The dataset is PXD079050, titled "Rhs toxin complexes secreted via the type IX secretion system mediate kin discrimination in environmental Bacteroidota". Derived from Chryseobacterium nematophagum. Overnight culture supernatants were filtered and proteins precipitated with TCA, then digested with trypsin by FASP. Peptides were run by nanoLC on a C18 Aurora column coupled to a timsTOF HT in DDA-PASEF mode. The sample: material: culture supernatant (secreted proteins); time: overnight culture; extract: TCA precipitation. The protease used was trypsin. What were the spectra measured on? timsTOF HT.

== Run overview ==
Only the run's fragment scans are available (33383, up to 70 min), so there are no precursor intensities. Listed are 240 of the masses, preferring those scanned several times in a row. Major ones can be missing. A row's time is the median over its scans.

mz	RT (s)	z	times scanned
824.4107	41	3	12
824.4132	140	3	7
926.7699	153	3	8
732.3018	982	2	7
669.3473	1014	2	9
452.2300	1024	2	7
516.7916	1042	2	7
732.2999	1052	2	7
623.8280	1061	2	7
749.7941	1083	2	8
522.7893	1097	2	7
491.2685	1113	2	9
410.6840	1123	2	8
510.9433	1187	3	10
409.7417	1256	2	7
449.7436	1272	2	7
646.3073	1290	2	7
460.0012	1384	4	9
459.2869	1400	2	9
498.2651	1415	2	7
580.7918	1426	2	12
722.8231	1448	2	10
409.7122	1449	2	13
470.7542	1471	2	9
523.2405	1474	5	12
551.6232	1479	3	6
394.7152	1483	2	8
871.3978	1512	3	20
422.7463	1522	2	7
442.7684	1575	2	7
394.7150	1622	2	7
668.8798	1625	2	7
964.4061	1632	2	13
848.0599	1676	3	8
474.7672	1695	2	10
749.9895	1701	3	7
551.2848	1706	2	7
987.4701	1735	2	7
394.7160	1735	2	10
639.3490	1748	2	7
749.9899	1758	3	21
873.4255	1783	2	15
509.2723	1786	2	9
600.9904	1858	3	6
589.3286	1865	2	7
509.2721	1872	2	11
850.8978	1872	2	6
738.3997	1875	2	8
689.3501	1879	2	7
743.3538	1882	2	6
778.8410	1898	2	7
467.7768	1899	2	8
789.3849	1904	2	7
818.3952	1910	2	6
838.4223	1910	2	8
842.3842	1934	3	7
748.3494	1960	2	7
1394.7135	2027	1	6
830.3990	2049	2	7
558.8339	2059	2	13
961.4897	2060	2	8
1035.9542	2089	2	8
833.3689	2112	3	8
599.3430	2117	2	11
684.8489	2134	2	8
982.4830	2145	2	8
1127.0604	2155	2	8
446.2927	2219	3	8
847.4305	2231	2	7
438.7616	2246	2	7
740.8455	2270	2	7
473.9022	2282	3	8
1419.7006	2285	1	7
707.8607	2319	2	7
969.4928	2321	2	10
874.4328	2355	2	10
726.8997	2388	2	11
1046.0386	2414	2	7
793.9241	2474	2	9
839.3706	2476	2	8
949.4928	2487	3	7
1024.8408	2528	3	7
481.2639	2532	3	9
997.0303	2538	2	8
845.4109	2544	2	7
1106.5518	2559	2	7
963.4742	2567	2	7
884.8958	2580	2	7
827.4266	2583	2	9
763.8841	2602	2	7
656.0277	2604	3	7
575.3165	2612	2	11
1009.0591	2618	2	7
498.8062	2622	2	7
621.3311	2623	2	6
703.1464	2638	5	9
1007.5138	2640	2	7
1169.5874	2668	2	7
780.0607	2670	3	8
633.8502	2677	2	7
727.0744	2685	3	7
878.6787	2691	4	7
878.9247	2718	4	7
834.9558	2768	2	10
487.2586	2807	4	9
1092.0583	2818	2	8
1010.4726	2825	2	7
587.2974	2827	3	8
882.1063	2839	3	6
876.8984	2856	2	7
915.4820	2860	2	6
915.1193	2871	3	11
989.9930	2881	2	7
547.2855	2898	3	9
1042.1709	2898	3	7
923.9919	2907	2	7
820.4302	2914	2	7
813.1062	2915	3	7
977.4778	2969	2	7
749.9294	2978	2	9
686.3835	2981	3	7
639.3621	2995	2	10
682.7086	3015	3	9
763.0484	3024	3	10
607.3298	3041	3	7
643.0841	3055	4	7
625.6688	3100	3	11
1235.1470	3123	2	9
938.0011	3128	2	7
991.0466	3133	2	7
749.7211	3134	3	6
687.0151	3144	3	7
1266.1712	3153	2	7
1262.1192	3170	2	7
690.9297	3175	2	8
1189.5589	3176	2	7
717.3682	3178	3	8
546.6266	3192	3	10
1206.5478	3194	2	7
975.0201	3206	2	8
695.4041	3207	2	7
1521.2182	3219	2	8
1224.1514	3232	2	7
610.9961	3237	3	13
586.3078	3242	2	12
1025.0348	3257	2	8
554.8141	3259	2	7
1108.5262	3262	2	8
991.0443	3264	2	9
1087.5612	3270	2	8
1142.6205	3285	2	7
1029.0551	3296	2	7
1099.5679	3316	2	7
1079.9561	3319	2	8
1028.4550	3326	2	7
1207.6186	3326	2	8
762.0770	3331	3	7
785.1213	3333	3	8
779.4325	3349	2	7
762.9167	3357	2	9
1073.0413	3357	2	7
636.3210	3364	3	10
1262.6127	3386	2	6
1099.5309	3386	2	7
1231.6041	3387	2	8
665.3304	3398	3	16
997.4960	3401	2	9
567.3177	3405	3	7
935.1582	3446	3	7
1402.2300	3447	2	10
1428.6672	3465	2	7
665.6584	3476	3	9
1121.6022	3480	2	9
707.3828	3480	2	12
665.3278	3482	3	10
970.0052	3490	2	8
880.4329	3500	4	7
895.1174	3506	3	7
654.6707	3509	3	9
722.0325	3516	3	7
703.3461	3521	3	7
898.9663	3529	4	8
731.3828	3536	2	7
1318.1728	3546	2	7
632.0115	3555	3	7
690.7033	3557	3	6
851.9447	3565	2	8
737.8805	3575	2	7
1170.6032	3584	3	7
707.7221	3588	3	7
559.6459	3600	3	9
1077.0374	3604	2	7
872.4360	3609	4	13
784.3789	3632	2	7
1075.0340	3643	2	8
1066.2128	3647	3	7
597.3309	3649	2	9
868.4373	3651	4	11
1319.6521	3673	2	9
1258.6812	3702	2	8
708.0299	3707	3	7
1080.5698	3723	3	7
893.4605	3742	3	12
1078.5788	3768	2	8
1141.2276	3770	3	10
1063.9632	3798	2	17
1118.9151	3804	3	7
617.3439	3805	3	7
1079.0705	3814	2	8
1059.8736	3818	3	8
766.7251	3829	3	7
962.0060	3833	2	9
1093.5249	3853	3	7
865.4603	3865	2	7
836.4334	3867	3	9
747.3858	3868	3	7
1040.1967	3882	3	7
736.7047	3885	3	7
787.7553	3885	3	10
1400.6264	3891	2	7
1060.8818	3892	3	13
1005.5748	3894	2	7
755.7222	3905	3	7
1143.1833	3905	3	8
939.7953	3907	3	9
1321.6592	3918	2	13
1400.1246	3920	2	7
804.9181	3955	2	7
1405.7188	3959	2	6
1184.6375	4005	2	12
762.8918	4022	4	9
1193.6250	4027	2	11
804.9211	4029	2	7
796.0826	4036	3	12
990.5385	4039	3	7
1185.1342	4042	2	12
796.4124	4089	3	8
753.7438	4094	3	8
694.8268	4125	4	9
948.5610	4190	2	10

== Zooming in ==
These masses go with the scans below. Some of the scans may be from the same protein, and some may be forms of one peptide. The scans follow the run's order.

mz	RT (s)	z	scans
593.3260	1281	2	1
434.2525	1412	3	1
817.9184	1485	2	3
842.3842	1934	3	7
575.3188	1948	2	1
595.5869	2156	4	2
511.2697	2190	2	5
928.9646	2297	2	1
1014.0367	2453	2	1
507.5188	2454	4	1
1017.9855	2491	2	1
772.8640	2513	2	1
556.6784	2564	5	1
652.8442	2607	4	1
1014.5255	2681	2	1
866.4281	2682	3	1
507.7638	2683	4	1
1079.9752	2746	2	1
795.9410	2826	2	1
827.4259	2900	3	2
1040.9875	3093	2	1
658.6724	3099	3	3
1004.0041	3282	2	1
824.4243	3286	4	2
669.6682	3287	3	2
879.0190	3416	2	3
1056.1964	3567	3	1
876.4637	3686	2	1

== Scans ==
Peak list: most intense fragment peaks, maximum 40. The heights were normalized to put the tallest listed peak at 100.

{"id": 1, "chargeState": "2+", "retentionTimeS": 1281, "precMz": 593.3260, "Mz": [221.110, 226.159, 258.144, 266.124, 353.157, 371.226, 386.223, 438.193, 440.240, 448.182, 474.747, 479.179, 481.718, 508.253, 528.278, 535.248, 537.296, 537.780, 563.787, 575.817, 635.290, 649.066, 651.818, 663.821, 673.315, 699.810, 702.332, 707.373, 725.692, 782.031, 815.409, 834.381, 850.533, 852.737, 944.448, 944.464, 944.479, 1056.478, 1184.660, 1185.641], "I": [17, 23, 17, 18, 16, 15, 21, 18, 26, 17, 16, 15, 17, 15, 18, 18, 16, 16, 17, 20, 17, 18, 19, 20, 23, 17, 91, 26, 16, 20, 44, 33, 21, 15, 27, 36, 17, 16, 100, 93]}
Possible sequences:
#1 IKEIFDHQR [near certain, 98%]
Peak annotations: 1185.641 p, 702.332 y5, 815.409 y6, 944.464 y7, 440.240 y3, 371.226 b3

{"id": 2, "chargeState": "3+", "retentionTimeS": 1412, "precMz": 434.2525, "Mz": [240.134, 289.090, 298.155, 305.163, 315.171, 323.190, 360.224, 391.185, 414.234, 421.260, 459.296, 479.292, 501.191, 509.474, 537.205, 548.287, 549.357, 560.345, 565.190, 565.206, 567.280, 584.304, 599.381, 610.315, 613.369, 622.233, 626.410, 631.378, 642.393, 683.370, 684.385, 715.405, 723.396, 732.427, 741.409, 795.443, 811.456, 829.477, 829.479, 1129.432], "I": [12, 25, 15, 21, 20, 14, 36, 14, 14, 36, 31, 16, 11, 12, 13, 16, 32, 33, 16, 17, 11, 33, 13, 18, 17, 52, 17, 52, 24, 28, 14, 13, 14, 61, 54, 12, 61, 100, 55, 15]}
Possible sequences:
#1 TLEKPTATVNVK [near certain, 99%]
Peak annotations: 829.477 y8, 811.456 y8-H2O, 732.427 y7, 741.409 b7, 631.378 y6, 360.224 y3, 584.304 int. PTATVN, 560.345 y5, 459.296 y4, 613.369 y6-H2O, 479.292 y9^2, 723.396 b7-H2O, 414.234 int. TVNV, 715.405 y7-NH3

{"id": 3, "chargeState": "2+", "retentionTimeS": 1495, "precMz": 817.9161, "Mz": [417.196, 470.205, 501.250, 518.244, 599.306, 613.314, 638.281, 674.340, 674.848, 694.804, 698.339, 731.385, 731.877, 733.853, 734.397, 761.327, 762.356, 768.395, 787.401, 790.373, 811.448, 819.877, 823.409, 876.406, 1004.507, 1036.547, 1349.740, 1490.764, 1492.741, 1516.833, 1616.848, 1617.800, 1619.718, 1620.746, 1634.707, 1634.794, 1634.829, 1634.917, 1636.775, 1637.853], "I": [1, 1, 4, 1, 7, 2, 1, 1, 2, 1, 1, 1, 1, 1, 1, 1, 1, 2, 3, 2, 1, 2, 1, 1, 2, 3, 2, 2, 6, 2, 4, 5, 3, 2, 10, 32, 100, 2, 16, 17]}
Possible sequences:
#1 TSVETIKNYPPEEK [very likely, 90%]
Peak annotations: 1634.829 p, 599.306 y5, 1036.547 b9, 613.314 b6-H2O, 1004.507 y8, 674.848 y11^2 isotope, 876.406 y7, 762.356 y6, 674.340 y11^2, 518.244 b5, 417.196 b4

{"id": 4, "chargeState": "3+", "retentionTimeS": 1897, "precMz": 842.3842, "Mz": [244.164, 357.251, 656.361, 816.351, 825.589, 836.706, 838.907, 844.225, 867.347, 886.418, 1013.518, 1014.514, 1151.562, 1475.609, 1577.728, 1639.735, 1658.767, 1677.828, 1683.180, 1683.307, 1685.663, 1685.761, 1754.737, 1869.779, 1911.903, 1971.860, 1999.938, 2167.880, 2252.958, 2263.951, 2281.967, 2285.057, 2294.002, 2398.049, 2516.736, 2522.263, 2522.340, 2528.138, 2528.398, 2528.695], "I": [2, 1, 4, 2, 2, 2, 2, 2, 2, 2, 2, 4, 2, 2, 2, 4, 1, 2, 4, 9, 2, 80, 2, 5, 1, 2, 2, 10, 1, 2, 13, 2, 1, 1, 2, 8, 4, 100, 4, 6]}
Possible sequences: unknown

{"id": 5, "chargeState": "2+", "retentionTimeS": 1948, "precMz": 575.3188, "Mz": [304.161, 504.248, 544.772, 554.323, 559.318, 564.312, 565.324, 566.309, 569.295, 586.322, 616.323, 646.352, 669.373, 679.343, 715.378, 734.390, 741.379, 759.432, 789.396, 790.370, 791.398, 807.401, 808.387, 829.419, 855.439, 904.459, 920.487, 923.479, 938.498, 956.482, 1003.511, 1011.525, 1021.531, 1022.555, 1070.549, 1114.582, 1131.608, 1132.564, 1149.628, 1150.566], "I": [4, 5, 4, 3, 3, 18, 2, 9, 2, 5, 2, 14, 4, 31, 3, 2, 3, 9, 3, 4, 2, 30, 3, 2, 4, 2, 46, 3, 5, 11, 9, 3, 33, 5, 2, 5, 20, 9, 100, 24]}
Possible sequences:
#1 KTLQDFIER [near certain, 99%]
Peak annotations: 1149.628 p, 920.487 y7, 1021.531 y8, 679.343 y5, 807.401 y6, 564.312 y4, 1003.511 y8-H2O, 566.309 p-H2O^2, 586.322 b5, 504.248 int. LQDF, 790.370 y6-NH3, 304.161 y2, 789.396 y6-H2O, 715.378 b6-H2O, 569.295 b5-NH3

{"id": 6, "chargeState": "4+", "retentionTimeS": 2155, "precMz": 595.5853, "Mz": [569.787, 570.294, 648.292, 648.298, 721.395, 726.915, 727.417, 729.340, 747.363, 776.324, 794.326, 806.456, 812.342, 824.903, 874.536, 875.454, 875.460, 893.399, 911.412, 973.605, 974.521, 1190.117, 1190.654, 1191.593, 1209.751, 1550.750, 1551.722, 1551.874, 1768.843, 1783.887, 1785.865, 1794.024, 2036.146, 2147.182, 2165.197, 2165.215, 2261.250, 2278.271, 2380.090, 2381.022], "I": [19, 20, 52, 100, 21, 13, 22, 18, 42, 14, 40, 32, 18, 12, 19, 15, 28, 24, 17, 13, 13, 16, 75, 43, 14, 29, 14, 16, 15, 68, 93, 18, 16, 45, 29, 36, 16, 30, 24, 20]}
Possible sequences:
#1 TLENKLEVGADVHVLSTQGLKK [very likely, 90%]
Peak annotations: 2147.182 y20-H2O, 2278.271 y21, 2165.197 y20, 727.417 y14^2 isotope, 874.536 y8, 1794.024 y17, 2261.250 y21-NH3, 1551.874 y15, 2036.146 y19, 1209.751 y11, 973.605 y9, 726.915 y14^2

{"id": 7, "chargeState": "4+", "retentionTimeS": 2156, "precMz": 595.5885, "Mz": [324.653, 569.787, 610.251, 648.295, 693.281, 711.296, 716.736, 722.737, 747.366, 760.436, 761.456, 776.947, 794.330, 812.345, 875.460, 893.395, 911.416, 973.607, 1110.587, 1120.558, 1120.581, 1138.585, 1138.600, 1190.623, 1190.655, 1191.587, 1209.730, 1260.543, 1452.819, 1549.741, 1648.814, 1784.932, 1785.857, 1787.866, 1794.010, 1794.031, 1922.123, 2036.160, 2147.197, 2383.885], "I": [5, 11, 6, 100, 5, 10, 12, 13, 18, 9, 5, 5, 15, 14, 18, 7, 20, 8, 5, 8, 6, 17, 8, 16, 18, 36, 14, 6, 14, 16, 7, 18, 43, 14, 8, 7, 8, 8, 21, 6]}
The same precursor as scan 6 and at about the same time. Recurring here: that scan's y9, y11, y17 and y19.
Possible sequences:
#1 TLENKLEVGADVHVLSTQGLKK [very likely, 90%]
Peak annotations: 2147.197 y20-H2O, 1452.819 y14, 1209.730 y11, 2036.160 y19, 1922.123 y18, 973.607 y9, 1794.010 y17, 761.456 y7

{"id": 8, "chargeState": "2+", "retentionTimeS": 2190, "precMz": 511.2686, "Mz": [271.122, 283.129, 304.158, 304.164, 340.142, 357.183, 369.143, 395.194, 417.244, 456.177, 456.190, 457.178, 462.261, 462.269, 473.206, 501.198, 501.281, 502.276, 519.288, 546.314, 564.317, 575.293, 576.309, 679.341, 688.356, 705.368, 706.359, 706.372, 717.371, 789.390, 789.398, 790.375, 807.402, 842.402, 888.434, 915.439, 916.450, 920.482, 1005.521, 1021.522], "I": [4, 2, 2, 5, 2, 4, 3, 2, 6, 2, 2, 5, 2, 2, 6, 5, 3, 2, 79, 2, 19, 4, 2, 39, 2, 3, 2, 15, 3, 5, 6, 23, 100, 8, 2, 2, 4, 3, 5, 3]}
Compared with scan 5, the neutral mass is about 128.10 Da lighter. Shared peaks include scan 5's y2, y4, y5, y6 and y7.
Possible sequences:
#1 TLQDFIER [near certain, 99%]
Peak annotations: 807.402 y6, 679.341 y5, 790.375 y6-NH3, 564.317 y4, 417.244 y3, 789.390 y6-H2O, 304.164 y2, 920.482 y7, 546.314 y4-H2O, 395.194 y6-H2O^2

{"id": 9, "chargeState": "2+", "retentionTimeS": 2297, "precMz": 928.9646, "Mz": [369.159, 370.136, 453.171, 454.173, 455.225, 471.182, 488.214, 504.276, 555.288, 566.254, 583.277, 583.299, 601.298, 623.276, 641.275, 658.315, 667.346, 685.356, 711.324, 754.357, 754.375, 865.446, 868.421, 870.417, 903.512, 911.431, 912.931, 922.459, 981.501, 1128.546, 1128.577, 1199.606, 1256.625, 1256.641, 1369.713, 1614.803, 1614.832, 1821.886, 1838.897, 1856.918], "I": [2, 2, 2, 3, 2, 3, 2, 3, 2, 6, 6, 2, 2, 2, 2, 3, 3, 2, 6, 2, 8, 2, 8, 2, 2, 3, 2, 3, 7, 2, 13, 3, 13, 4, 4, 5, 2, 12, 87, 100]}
Possible sequences:
#1 QNSGTLGAFLNSYGDKGK [near certain, 99%]
Peak annotations: 1856.918 p, 1128.577 y10, 1256.625 y12, 754.375 y7, 868.421 y8, 981.501 y9, 583.277 b6-H2O, 1614.803 y16, 1369.713 y13, 658.315 b7, 504.276 y5, 471.182 b5-NH3, 1199.606 y11, 667.346 y6, 488.214 b5, 685.356 y13^2, 369.159 b4-H2O, 370.136 b4-NH3, 601.298 b6

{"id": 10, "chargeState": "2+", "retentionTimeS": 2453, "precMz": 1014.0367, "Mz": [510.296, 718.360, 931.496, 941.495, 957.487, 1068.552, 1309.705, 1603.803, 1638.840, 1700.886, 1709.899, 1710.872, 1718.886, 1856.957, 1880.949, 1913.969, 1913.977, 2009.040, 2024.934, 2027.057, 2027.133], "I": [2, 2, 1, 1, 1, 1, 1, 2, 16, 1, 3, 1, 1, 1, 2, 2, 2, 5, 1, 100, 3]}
Possible sequences:
#1 IGFAPTMGALHNGHLSLYK [near certain, 99%]
Peak annotations: 2027.057 p, 1638.840 y15, 1709.899 y16, 1880.949 b18, 718.360 b7, 510.296 y4, 1913.969 y18, 1856.957 y17, 1309.705 y12, 957.487 y18^2, 931.496 y8, 941.495 b10-H2O, 1068.552 y9

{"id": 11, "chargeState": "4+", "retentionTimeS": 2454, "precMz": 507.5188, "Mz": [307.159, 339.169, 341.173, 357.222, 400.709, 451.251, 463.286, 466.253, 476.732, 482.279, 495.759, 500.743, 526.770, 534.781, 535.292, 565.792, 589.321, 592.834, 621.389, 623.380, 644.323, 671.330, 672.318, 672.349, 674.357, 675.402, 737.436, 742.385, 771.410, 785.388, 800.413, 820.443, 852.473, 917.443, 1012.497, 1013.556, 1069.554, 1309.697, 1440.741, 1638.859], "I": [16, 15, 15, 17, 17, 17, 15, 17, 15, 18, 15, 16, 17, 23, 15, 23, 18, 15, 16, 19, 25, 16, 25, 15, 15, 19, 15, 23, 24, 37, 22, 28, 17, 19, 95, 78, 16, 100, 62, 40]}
Possible sequences:
#1 IGFAPTMGALHNGHLSLYK [very likely, 90%]
Peak annotations: 1309.697 y12, 1440.741 y13, 1638.859 y15, 771.410 y14^2, 534.781 y9^2, 623.380 y5, 466.253 y8^2

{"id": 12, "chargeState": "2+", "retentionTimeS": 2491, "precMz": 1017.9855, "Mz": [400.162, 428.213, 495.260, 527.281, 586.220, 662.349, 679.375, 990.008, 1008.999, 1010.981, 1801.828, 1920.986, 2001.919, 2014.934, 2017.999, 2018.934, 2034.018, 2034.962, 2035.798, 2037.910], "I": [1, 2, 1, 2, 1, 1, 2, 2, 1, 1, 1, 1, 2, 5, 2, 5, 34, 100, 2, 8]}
Possible sequences:
#1 DHFDAQENQASILANFSK [very likely, 90%]
Peak annotations: 2034.962 p, 679.375 y6, 586.220 b5, 662.349 y6-NH3, 1801.828 b16, 495.260 y4, 400.162 b3

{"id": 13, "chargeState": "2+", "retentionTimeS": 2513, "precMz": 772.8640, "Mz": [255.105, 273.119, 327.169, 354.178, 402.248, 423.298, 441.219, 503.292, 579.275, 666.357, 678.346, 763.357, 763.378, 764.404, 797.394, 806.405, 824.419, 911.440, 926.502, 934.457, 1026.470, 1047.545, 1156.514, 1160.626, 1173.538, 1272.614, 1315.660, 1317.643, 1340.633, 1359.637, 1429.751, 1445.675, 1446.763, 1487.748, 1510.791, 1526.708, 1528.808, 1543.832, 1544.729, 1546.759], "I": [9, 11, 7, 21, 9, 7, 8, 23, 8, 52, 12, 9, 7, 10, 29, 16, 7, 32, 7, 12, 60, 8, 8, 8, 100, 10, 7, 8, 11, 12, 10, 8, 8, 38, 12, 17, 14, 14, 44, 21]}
Possible sequences:
#1 ANSVFDNMYTLNR [near certain, 99%]
Peak annotations: 1173.538 y9, 1026.470 y8, 666.357 y5, 911.440 y7, 797.394 y6, 503.292 y4, 354.178 b4-H2O, 1359.637 y11, 273.119 b3, 1272.614 y10, 402.248 y3, 255.105 b3-H2O, 1156.514 y9-NH3

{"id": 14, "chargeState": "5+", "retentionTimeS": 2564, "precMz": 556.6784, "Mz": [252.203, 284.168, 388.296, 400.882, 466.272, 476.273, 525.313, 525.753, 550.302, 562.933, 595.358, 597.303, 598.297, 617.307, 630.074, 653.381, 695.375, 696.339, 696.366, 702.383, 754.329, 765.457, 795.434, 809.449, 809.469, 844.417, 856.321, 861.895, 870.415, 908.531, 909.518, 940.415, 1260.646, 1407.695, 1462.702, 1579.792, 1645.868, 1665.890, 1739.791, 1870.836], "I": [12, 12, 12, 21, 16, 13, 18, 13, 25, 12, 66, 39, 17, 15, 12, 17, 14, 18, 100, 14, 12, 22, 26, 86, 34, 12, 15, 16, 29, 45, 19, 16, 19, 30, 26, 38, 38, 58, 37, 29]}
Possible sequences: no reliable match

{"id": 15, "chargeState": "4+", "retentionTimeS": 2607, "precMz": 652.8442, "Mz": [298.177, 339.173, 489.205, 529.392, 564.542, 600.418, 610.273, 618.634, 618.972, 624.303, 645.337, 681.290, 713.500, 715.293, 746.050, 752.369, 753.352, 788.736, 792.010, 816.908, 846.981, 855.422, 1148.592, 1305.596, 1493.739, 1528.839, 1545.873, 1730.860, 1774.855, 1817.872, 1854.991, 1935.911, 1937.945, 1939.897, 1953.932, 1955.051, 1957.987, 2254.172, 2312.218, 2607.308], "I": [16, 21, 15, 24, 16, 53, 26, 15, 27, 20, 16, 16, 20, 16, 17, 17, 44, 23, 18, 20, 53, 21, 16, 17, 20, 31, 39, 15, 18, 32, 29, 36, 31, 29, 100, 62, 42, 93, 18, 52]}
Possible sequences:
#1 QVQPDNAYFGEKDFQQLAIIRK [very likely, 90%]
Peak annotations: 846.981 y14^2, 600.418 y5, 753.352 b7, 1545.873 y13, 1528.839 y13-NH3, 713.500 y6

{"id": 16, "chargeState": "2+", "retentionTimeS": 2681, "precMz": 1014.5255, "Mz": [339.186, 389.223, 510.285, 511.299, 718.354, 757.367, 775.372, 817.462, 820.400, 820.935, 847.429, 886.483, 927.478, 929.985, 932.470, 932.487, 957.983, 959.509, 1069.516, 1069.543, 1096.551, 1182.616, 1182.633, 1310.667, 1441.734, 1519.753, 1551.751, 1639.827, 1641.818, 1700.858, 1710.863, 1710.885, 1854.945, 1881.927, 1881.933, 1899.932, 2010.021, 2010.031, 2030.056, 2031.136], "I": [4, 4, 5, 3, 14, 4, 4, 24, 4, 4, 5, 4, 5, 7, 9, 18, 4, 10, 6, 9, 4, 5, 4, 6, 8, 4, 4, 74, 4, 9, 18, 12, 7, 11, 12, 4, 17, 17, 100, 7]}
Relative to scan 10, this peptide measures about 0.98 Da heavier. Recurring here: scan 10's b7 and y4. Moved by the same mass: that scan's b18 to 1881.933, y8 to 932.487, y9 to 1069.543, y12 to 1310.667, y15 to 1639.827.
Possible sequences:
#1 IGFAPTMGALHN[Deamidated]GHLSLYK [near certain, 99%]
Peak annotations: 1639.827 y15, 817.462 y7, 932.487 y8, 1710.863 y16, 718.354 b7, 1881.933 b18, 959.509 b10, 1069.543 y9, 1700.858 b17-H2O, 932.470 b18-H2O^2, 1441.734 y13, 1310.667 y12, 847.429 y16-NH3^2, 510.285 y4, 389.223 b4, 1096.551 b11, 957.983 y18^2, 1182.633 y10, 775.372 b8, 757.367 b8-H2O

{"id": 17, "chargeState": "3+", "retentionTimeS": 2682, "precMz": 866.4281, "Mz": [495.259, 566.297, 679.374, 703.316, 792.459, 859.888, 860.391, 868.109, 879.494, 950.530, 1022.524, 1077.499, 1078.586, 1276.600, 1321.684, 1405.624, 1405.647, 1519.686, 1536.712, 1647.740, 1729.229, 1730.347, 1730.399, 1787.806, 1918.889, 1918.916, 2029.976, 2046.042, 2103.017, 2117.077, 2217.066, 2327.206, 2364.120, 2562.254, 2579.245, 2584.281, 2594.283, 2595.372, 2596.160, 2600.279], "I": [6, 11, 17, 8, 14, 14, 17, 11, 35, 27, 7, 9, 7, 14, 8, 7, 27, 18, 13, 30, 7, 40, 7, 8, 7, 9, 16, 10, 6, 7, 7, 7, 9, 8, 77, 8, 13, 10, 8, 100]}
Against scan 12, the neutral mass is about 562.31 Da heavier. The peaks in common include scan 12's y4 and y6. Shifted by that mass: that scan's b16 to 2364.120 (b21 here).
Possible sequences:
#1 SSFLKDHFDAQENQASILANFSK [near certain, 99%]
Peak annotations: 879.494 y8, 1647.740 b14, 950.530 y9, 1405.647 b12, 1519.686 b13, 679.374 y6, 860.391 b15^2 isotope, 859.888 b15^2, 1276.600 b11, 792.459 y7, 566.297 y5, 1077.499 b9, 2364.120 b21, 1321.684 y12, 703.316 b12^2, 1787.806 b16-H2O, 2217.066 b20, 1918.889 b17, 1078.586 y10, 2103.017 b19, 495.259 y4

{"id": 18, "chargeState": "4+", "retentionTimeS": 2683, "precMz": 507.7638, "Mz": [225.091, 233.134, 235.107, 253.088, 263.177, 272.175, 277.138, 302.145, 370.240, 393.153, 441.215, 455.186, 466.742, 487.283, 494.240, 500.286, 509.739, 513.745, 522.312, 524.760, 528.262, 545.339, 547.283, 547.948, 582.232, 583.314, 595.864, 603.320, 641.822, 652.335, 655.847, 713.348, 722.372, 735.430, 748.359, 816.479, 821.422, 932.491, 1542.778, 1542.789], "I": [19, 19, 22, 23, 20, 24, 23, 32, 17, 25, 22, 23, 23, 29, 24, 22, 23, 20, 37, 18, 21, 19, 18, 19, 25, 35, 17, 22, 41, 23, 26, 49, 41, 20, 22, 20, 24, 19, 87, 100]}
Possible sequences: none found

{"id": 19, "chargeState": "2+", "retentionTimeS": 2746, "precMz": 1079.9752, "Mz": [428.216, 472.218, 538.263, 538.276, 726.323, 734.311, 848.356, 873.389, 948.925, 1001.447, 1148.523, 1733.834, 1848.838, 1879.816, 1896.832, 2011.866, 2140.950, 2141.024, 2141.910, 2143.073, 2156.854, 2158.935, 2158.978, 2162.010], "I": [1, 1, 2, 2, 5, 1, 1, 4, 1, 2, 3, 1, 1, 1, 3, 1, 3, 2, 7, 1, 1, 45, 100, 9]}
Possible sequences:
#1 FDGTAQNNYFQFGMGNYGK [very likely, 90%]
Peak annotations: 2158.935 p, 726.323 y7, 873.389 y8, 1148.523 y10, 1896.832 y17, 1001.447 y9, 538.263 y5, 2011.866 y18, 734.311 b7, 848.356 b8, 948.925 y17^2, 1879.816 y17-NH3

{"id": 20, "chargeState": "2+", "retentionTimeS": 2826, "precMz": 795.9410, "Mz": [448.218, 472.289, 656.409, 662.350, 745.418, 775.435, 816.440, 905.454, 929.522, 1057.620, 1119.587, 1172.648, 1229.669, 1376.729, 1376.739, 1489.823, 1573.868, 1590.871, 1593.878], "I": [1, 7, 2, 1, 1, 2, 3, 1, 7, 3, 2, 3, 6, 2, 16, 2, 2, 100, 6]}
Possible sequences: unknown

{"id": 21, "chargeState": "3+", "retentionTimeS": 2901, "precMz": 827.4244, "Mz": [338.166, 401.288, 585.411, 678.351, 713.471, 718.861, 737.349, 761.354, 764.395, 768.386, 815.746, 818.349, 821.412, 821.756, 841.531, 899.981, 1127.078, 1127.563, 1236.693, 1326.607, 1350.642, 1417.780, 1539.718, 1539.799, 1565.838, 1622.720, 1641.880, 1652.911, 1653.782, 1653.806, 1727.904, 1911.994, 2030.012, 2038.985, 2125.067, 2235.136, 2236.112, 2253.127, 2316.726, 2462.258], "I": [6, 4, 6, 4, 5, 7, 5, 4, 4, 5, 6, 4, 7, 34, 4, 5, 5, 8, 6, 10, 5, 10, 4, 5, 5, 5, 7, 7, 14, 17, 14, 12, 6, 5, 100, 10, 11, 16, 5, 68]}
Possible sequences:
#1 QVQPDNAYFGEKDFQQLAIIR [very likely, 90%]
Peak annotations: 2125.067 y18, 821.756 p-NH3^3, 2253.127 y19, 1727.904 y14, 2236.112 y19-NH3, 1417.780 y12, 2235.136 y19-H2O, 821.412 p-H2O^3, 585.411 y5, 1127.078 y19^2, 899.981 y15^2, 713.471 y6, 1622.720 b14-NH3, 401.288 y3, 841.531 y7

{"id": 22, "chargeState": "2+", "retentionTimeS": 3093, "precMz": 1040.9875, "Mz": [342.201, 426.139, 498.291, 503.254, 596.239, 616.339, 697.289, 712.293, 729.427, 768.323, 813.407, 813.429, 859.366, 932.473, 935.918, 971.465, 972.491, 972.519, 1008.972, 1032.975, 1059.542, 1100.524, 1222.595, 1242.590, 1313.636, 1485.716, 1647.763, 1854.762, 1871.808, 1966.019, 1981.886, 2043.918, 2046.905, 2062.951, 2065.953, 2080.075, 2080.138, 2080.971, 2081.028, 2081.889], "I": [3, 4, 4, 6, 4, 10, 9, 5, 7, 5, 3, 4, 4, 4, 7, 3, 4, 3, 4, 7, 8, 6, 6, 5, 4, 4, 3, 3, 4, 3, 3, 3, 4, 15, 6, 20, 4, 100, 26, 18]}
Possible sequences:
#1 VNGYYDFYSNEILNDVR [near certain, 99%]
Peak annotations: 2080.971 p, 616.339 y5, 1059.542 y9, 729.427 y6, 503.254 y4, 1222.595 y10, 712.293 b6, 859.366 b7, 972.519 y8, 1647.763 y13, 1981.886 y16

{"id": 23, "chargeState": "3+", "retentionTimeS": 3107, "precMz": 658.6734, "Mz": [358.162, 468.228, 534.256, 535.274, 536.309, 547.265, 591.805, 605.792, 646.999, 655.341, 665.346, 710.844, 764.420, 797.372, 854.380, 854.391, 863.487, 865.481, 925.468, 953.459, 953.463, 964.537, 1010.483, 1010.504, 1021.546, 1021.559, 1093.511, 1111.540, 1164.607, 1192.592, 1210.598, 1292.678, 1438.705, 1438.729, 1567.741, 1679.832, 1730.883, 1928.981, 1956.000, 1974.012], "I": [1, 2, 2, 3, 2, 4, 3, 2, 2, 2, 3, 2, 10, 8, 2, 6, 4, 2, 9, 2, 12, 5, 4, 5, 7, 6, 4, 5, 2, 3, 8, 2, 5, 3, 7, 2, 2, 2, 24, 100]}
Possible sequences:
#1 SRPGHFDGVGTVVEELFK [near certain, 99%]
Peak annotations: 1974.012 p, 764.420 y6, 925.468 a9, 797.372 b7, 1210.598 b12, 1567.741 b15, 854.391 b8, 1021.559 y9, 964.537 y8, 1111.540 b11, 1438.705 b14, 1010.483 b10, 863.487 y7, 547.265 b11-H2O^2, 1093.511 b11-H2O, 1192.592 b12-H2O, 665.346 y5, 535.274 b5, 1292.678 y12, 1730.883 y16, 536.309 y4, 655.341 b13^2, 953.459 b9, 468.228 b9-H2O^2, 358.162 int. VEE

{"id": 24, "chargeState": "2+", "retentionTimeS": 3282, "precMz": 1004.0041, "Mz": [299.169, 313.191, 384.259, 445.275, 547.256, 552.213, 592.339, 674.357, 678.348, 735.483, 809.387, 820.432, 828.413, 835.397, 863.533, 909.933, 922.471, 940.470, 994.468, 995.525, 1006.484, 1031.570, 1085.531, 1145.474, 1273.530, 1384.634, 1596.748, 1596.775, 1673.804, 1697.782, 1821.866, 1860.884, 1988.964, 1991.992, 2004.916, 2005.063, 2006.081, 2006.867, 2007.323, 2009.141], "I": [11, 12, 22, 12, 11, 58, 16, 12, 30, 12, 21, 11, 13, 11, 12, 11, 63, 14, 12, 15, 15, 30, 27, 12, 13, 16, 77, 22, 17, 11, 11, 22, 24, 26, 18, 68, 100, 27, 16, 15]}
Possible sequences:
#1 KGESYLMLGSSFDFLNAK [very likely, 90%]
Peak annotations: 922.471 b8, 678.348 b6, 1085.531 y10, 1860.884 b17, 809.387 b7, 592.339 y5, 445.275 y4, 547.256 b5-H2O, 1821.866 y16, 299.169 int. LNA

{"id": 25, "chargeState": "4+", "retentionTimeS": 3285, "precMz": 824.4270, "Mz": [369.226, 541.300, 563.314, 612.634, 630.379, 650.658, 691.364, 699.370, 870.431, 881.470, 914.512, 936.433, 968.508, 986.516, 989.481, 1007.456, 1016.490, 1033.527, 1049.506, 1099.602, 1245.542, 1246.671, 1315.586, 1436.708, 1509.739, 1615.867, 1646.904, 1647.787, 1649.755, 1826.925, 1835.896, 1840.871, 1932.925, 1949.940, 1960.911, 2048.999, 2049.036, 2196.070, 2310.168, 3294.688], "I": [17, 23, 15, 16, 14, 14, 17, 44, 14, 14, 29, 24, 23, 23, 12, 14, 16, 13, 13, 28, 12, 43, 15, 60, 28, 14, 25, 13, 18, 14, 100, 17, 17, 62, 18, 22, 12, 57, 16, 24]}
Possible sequences:
#1 KENDLVISSIFVNPTQFNNVDDLEKYPR [very likely, 90%]
Peak annotations: 1835.896 y15, 1949.940 y16, 2196.070 y18, 699.370 b6, 1246.671 b11, 1509.739 y12, 1099.602 b10, 3294.688 p, 968.508 b9-H2O, 541.300 b10-H2O^2, 986.516 b9, 2048.999 y17, 1932.925 y16-NH3, 612.634 y15^3, 1016.490 y17-NH3^2, 881.470 b8-H2O

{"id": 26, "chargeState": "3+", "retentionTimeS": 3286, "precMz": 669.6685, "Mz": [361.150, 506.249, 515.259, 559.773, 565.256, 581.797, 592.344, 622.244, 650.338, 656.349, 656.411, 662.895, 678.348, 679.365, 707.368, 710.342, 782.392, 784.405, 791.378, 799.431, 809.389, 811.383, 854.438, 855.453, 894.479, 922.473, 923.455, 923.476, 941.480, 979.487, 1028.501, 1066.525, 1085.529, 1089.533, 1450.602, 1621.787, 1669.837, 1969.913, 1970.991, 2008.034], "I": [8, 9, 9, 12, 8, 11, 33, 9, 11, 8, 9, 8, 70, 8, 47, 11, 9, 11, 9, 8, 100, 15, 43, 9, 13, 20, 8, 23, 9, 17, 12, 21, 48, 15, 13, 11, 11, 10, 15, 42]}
Same neutral mass as scan 24, in a different charge state and at about the same time. The peaks in common include that scan's b6, b7, b8, y5 and y10.
Possible sequences:
#1 KGESYLMLGSSFDFLNAK [near certain, 99%]
Peak annotations: 809.389 b7, 678.348 b6, 1085.529 y10, 707.368 y6, 854.438 y7, 592.344 y5, 923.476 b8 isotope, 1066.525 b10, 922.473 b8, 979.487 b9, 894.479 a8, 1028.501 y9, 941.480 y8, 506.249 y9-NH3^2, 791.378 b7-H2O, 923.455 y8-H2O, 565.256 b5

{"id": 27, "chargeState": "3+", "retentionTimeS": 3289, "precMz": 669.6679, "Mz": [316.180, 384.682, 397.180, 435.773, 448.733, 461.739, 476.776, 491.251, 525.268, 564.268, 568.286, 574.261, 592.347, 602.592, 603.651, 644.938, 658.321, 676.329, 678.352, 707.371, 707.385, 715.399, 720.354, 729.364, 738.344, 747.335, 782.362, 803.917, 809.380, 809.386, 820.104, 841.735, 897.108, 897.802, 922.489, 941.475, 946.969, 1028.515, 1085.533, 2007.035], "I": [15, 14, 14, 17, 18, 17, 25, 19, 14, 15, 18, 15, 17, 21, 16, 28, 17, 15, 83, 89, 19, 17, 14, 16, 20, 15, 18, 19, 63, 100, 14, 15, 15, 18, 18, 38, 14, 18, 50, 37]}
Same precursor as scan 26 and at about the same time. The peaks in common include that scan's b6, b7, b8, y5, y6, y8, y9 and y10.
Possible sequences:
#1 KGESYLMLGSSFDFLNAK [very likely, 90%]
Peak annotations: 809.386 b7, 707.371 y6, 678.352 b6, 1085.533 y10, 941.475 y8, 922.489 b8, 568.286 b11-H2O^2, 1028.515 y9, 592.347 y5, 461.739 b8^2

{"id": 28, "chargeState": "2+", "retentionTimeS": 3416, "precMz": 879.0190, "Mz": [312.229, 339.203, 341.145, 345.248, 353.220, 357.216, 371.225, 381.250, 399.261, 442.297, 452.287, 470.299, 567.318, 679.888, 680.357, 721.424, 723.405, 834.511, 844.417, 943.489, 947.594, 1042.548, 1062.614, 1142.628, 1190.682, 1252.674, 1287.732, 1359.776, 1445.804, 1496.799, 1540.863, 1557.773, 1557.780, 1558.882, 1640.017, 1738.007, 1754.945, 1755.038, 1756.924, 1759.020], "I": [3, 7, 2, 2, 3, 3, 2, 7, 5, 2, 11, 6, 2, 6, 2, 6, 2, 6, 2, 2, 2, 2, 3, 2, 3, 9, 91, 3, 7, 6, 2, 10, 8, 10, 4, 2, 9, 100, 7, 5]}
Possible sequences:
#1 VVISAPQDIINYVVVK [near certain, 99%]
Peak annotations: 1287.732 y11, 452.287 b5-H2O, 1558.882 y14, 381.250 b4-H2O, 1445.804 y13, 834.511 y7, 721.424 y6, 679.888 y12^2, 470.299 b5, 399.261 b4, 312.229 b3, 1062.614 y9, 1190.682 y10, 341.145 int. PQD, 345.248 y3, 567.318 int. PQDII, 947.594 y8, 723.405 y13^2

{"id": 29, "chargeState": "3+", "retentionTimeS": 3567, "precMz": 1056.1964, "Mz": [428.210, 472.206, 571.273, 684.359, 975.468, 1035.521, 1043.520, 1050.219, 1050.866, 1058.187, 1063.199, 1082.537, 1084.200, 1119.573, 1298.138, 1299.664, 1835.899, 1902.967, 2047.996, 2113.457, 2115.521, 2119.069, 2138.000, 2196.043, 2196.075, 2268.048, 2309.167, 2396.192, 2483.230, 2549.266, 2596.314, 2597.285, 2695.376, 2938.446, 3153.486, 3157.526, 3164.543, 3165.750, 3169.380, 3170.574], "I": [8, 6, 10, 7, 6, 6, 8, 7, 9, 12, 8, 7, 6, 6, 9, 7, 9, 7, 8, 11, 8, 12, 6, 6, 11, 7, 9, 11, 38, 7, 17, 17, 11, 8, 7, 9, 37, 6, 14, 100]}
Possible sequences:
#1 ENDLVISSIFVNPTQFNNVDDLEKYPR [very likely, 90%]
Peak annotations: 2483.230 y21, 2596.314 y22, 2396.192 y20, 2196.075 y18, 2695.376 y23, 571.273 b5, 1835.899 y15, 2309.167 y19, 684.359 b6, 975.468 y16^2, 472.206 b4, 1035.521 y8

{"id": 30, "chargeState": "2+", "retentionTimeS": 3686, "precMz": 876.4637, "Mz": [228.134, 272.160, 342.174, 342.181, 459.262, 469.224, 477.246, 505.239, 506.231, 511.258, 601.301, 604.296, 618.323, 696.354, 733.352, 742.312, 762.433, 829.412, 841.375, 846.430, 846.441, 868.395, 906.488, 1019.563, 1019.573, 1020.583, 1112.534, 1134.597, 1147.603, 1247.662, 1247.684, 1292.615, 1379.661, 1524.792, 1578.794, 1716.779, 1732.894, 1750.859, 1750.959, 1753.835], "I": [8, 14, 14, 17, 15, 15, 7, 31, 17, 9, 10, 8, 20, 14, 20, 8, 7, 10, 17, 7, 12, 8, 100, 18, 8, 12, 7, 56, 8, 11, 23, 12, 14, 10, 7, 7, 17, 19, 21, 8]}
Possible sequences:
#1 NINYLDLPINIMYR [near certain, 99%]
Peak annotations: 906.488 y7, 1134.597 y9, 505.239 b4, 1247.684 y10, 733.352 b6, 618.323 b5, 469.224 y3, 696.354 y5, 342.174 b3, 846.441 b7, 601.301 b5-NH3, 829.412 b7-NH3, 1524.792 y12, 1019.573 y8, 228.134 b2, 477.246 a4

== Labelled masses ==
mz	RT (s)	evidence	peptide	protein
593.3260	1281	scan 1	IKEIFDHQR	panC
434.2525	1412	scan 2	TLEKPTATVNVK	PorT family protein (A0A3M7L945)
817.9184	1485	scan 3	TSVETIKNYPPEEK	TonB-dependent receptor (A0A3M7L8W3)
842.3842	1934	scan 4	not assigned	-
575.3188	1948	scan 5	KTLQDFIER	panC
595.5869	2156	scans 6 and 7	TLENKLEVGADVHVLSTQGLKK	TonB-dependent receptor (A0A3M7L8W3)
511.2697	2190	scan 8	TLQDFIER	panC
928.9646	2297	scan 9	QNSGTLGAFLNSYGDKGK	TonB-dependent receptor (A0A3M7L8W3)
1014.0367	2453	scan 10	IGFAPTMGALHNGHLSLYK	panC
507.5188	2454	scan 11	IGFAPTMGALHNGHLSLYK	panC
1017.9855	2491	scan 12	DHFDAQENQASILANFSK	TonB-dependent receptor (A0A3M7L8W3)
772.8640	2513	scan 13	ANSVFDNMYTLNR	TonB-dependent receptor (A0A3M7L8W3)
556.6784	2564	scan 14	not assigned	-
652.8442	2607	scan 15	QVQPDNAYFGEKDFQQLAIIRK	panC
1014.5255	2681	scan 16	IGFAPTMGALHN[Deamidated]GHLSLYK	panC
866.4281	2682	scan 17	SSFLKDHFDAQENQASILANFSK	TonB-dependent receptor (A0A3M7L8W3)
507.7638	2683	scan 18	not assigned	-
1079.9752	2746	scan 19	FDGTAQNNYFQFGMGNYGK	TonB-dependent receptor (A0A3M7L8W3)
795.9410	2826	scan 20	not assigned	-
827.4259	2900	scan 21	QVQPDNAYFGEKDFQQLAIIR	panC
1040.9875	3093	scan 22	VNGYYDFYSNEILNDVR	TonB-dependent receptor (A0A3M7L8W3)
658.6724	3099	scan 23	SRPGHFDGVGTVVEELFK	panC
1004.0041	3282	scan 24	KGESYLMLGSSFDFLNAK	TonB-dependent receptor (A0A3M7L8W3)
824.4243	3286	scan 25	KENDLVISSIFVNPTQFNNVDDLEKYPR	panC
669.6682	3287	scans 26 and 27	KGESYLMLGSSFDFLNAK	TonB-dependent receptor (A0A3M7L8W3)
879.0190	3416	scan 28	VVISAPQDIINYVVVK	Putative auto-transporter adhesin head GIN domain-containing protein (A0A3M7LCZ9)
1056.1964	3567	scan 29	ENDLVISSIFVNPTQFNNVDDLEKYPR	panC
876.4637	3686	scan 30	NINYLDLPINIMYR	PorT family protein (A0A3M7L945)

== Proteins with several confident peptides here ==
- Scans 1, 5, 8, 10, 11, 15, 16, 21, 23, 25 and 29: 9 peptides of Pantothenate synthetase (panC, A0A3M7L8A6). These scans cover residues 8-16, 24-42, 46-73, 122-161 and 227-235 of its 282 residues.
- Scans 2 and 30: 2 peptides of PorT family protein (D1632_14215, A0A3M7L945). These scans cover residues 78-89 and 91-104 of its 218 residues.
- Scans 3, 6, 7, 9, 12, 13, 17, 19, 22, 24, 26 and 27: 9 peptides of TonB-dependent receptor (D1632_12670, A0A3M7L8W3). These scans cover residues 46-59, 91-109, 119-140, 148-165, 202-218, 221-243, 293-310 and 412-424 of its 593 residues.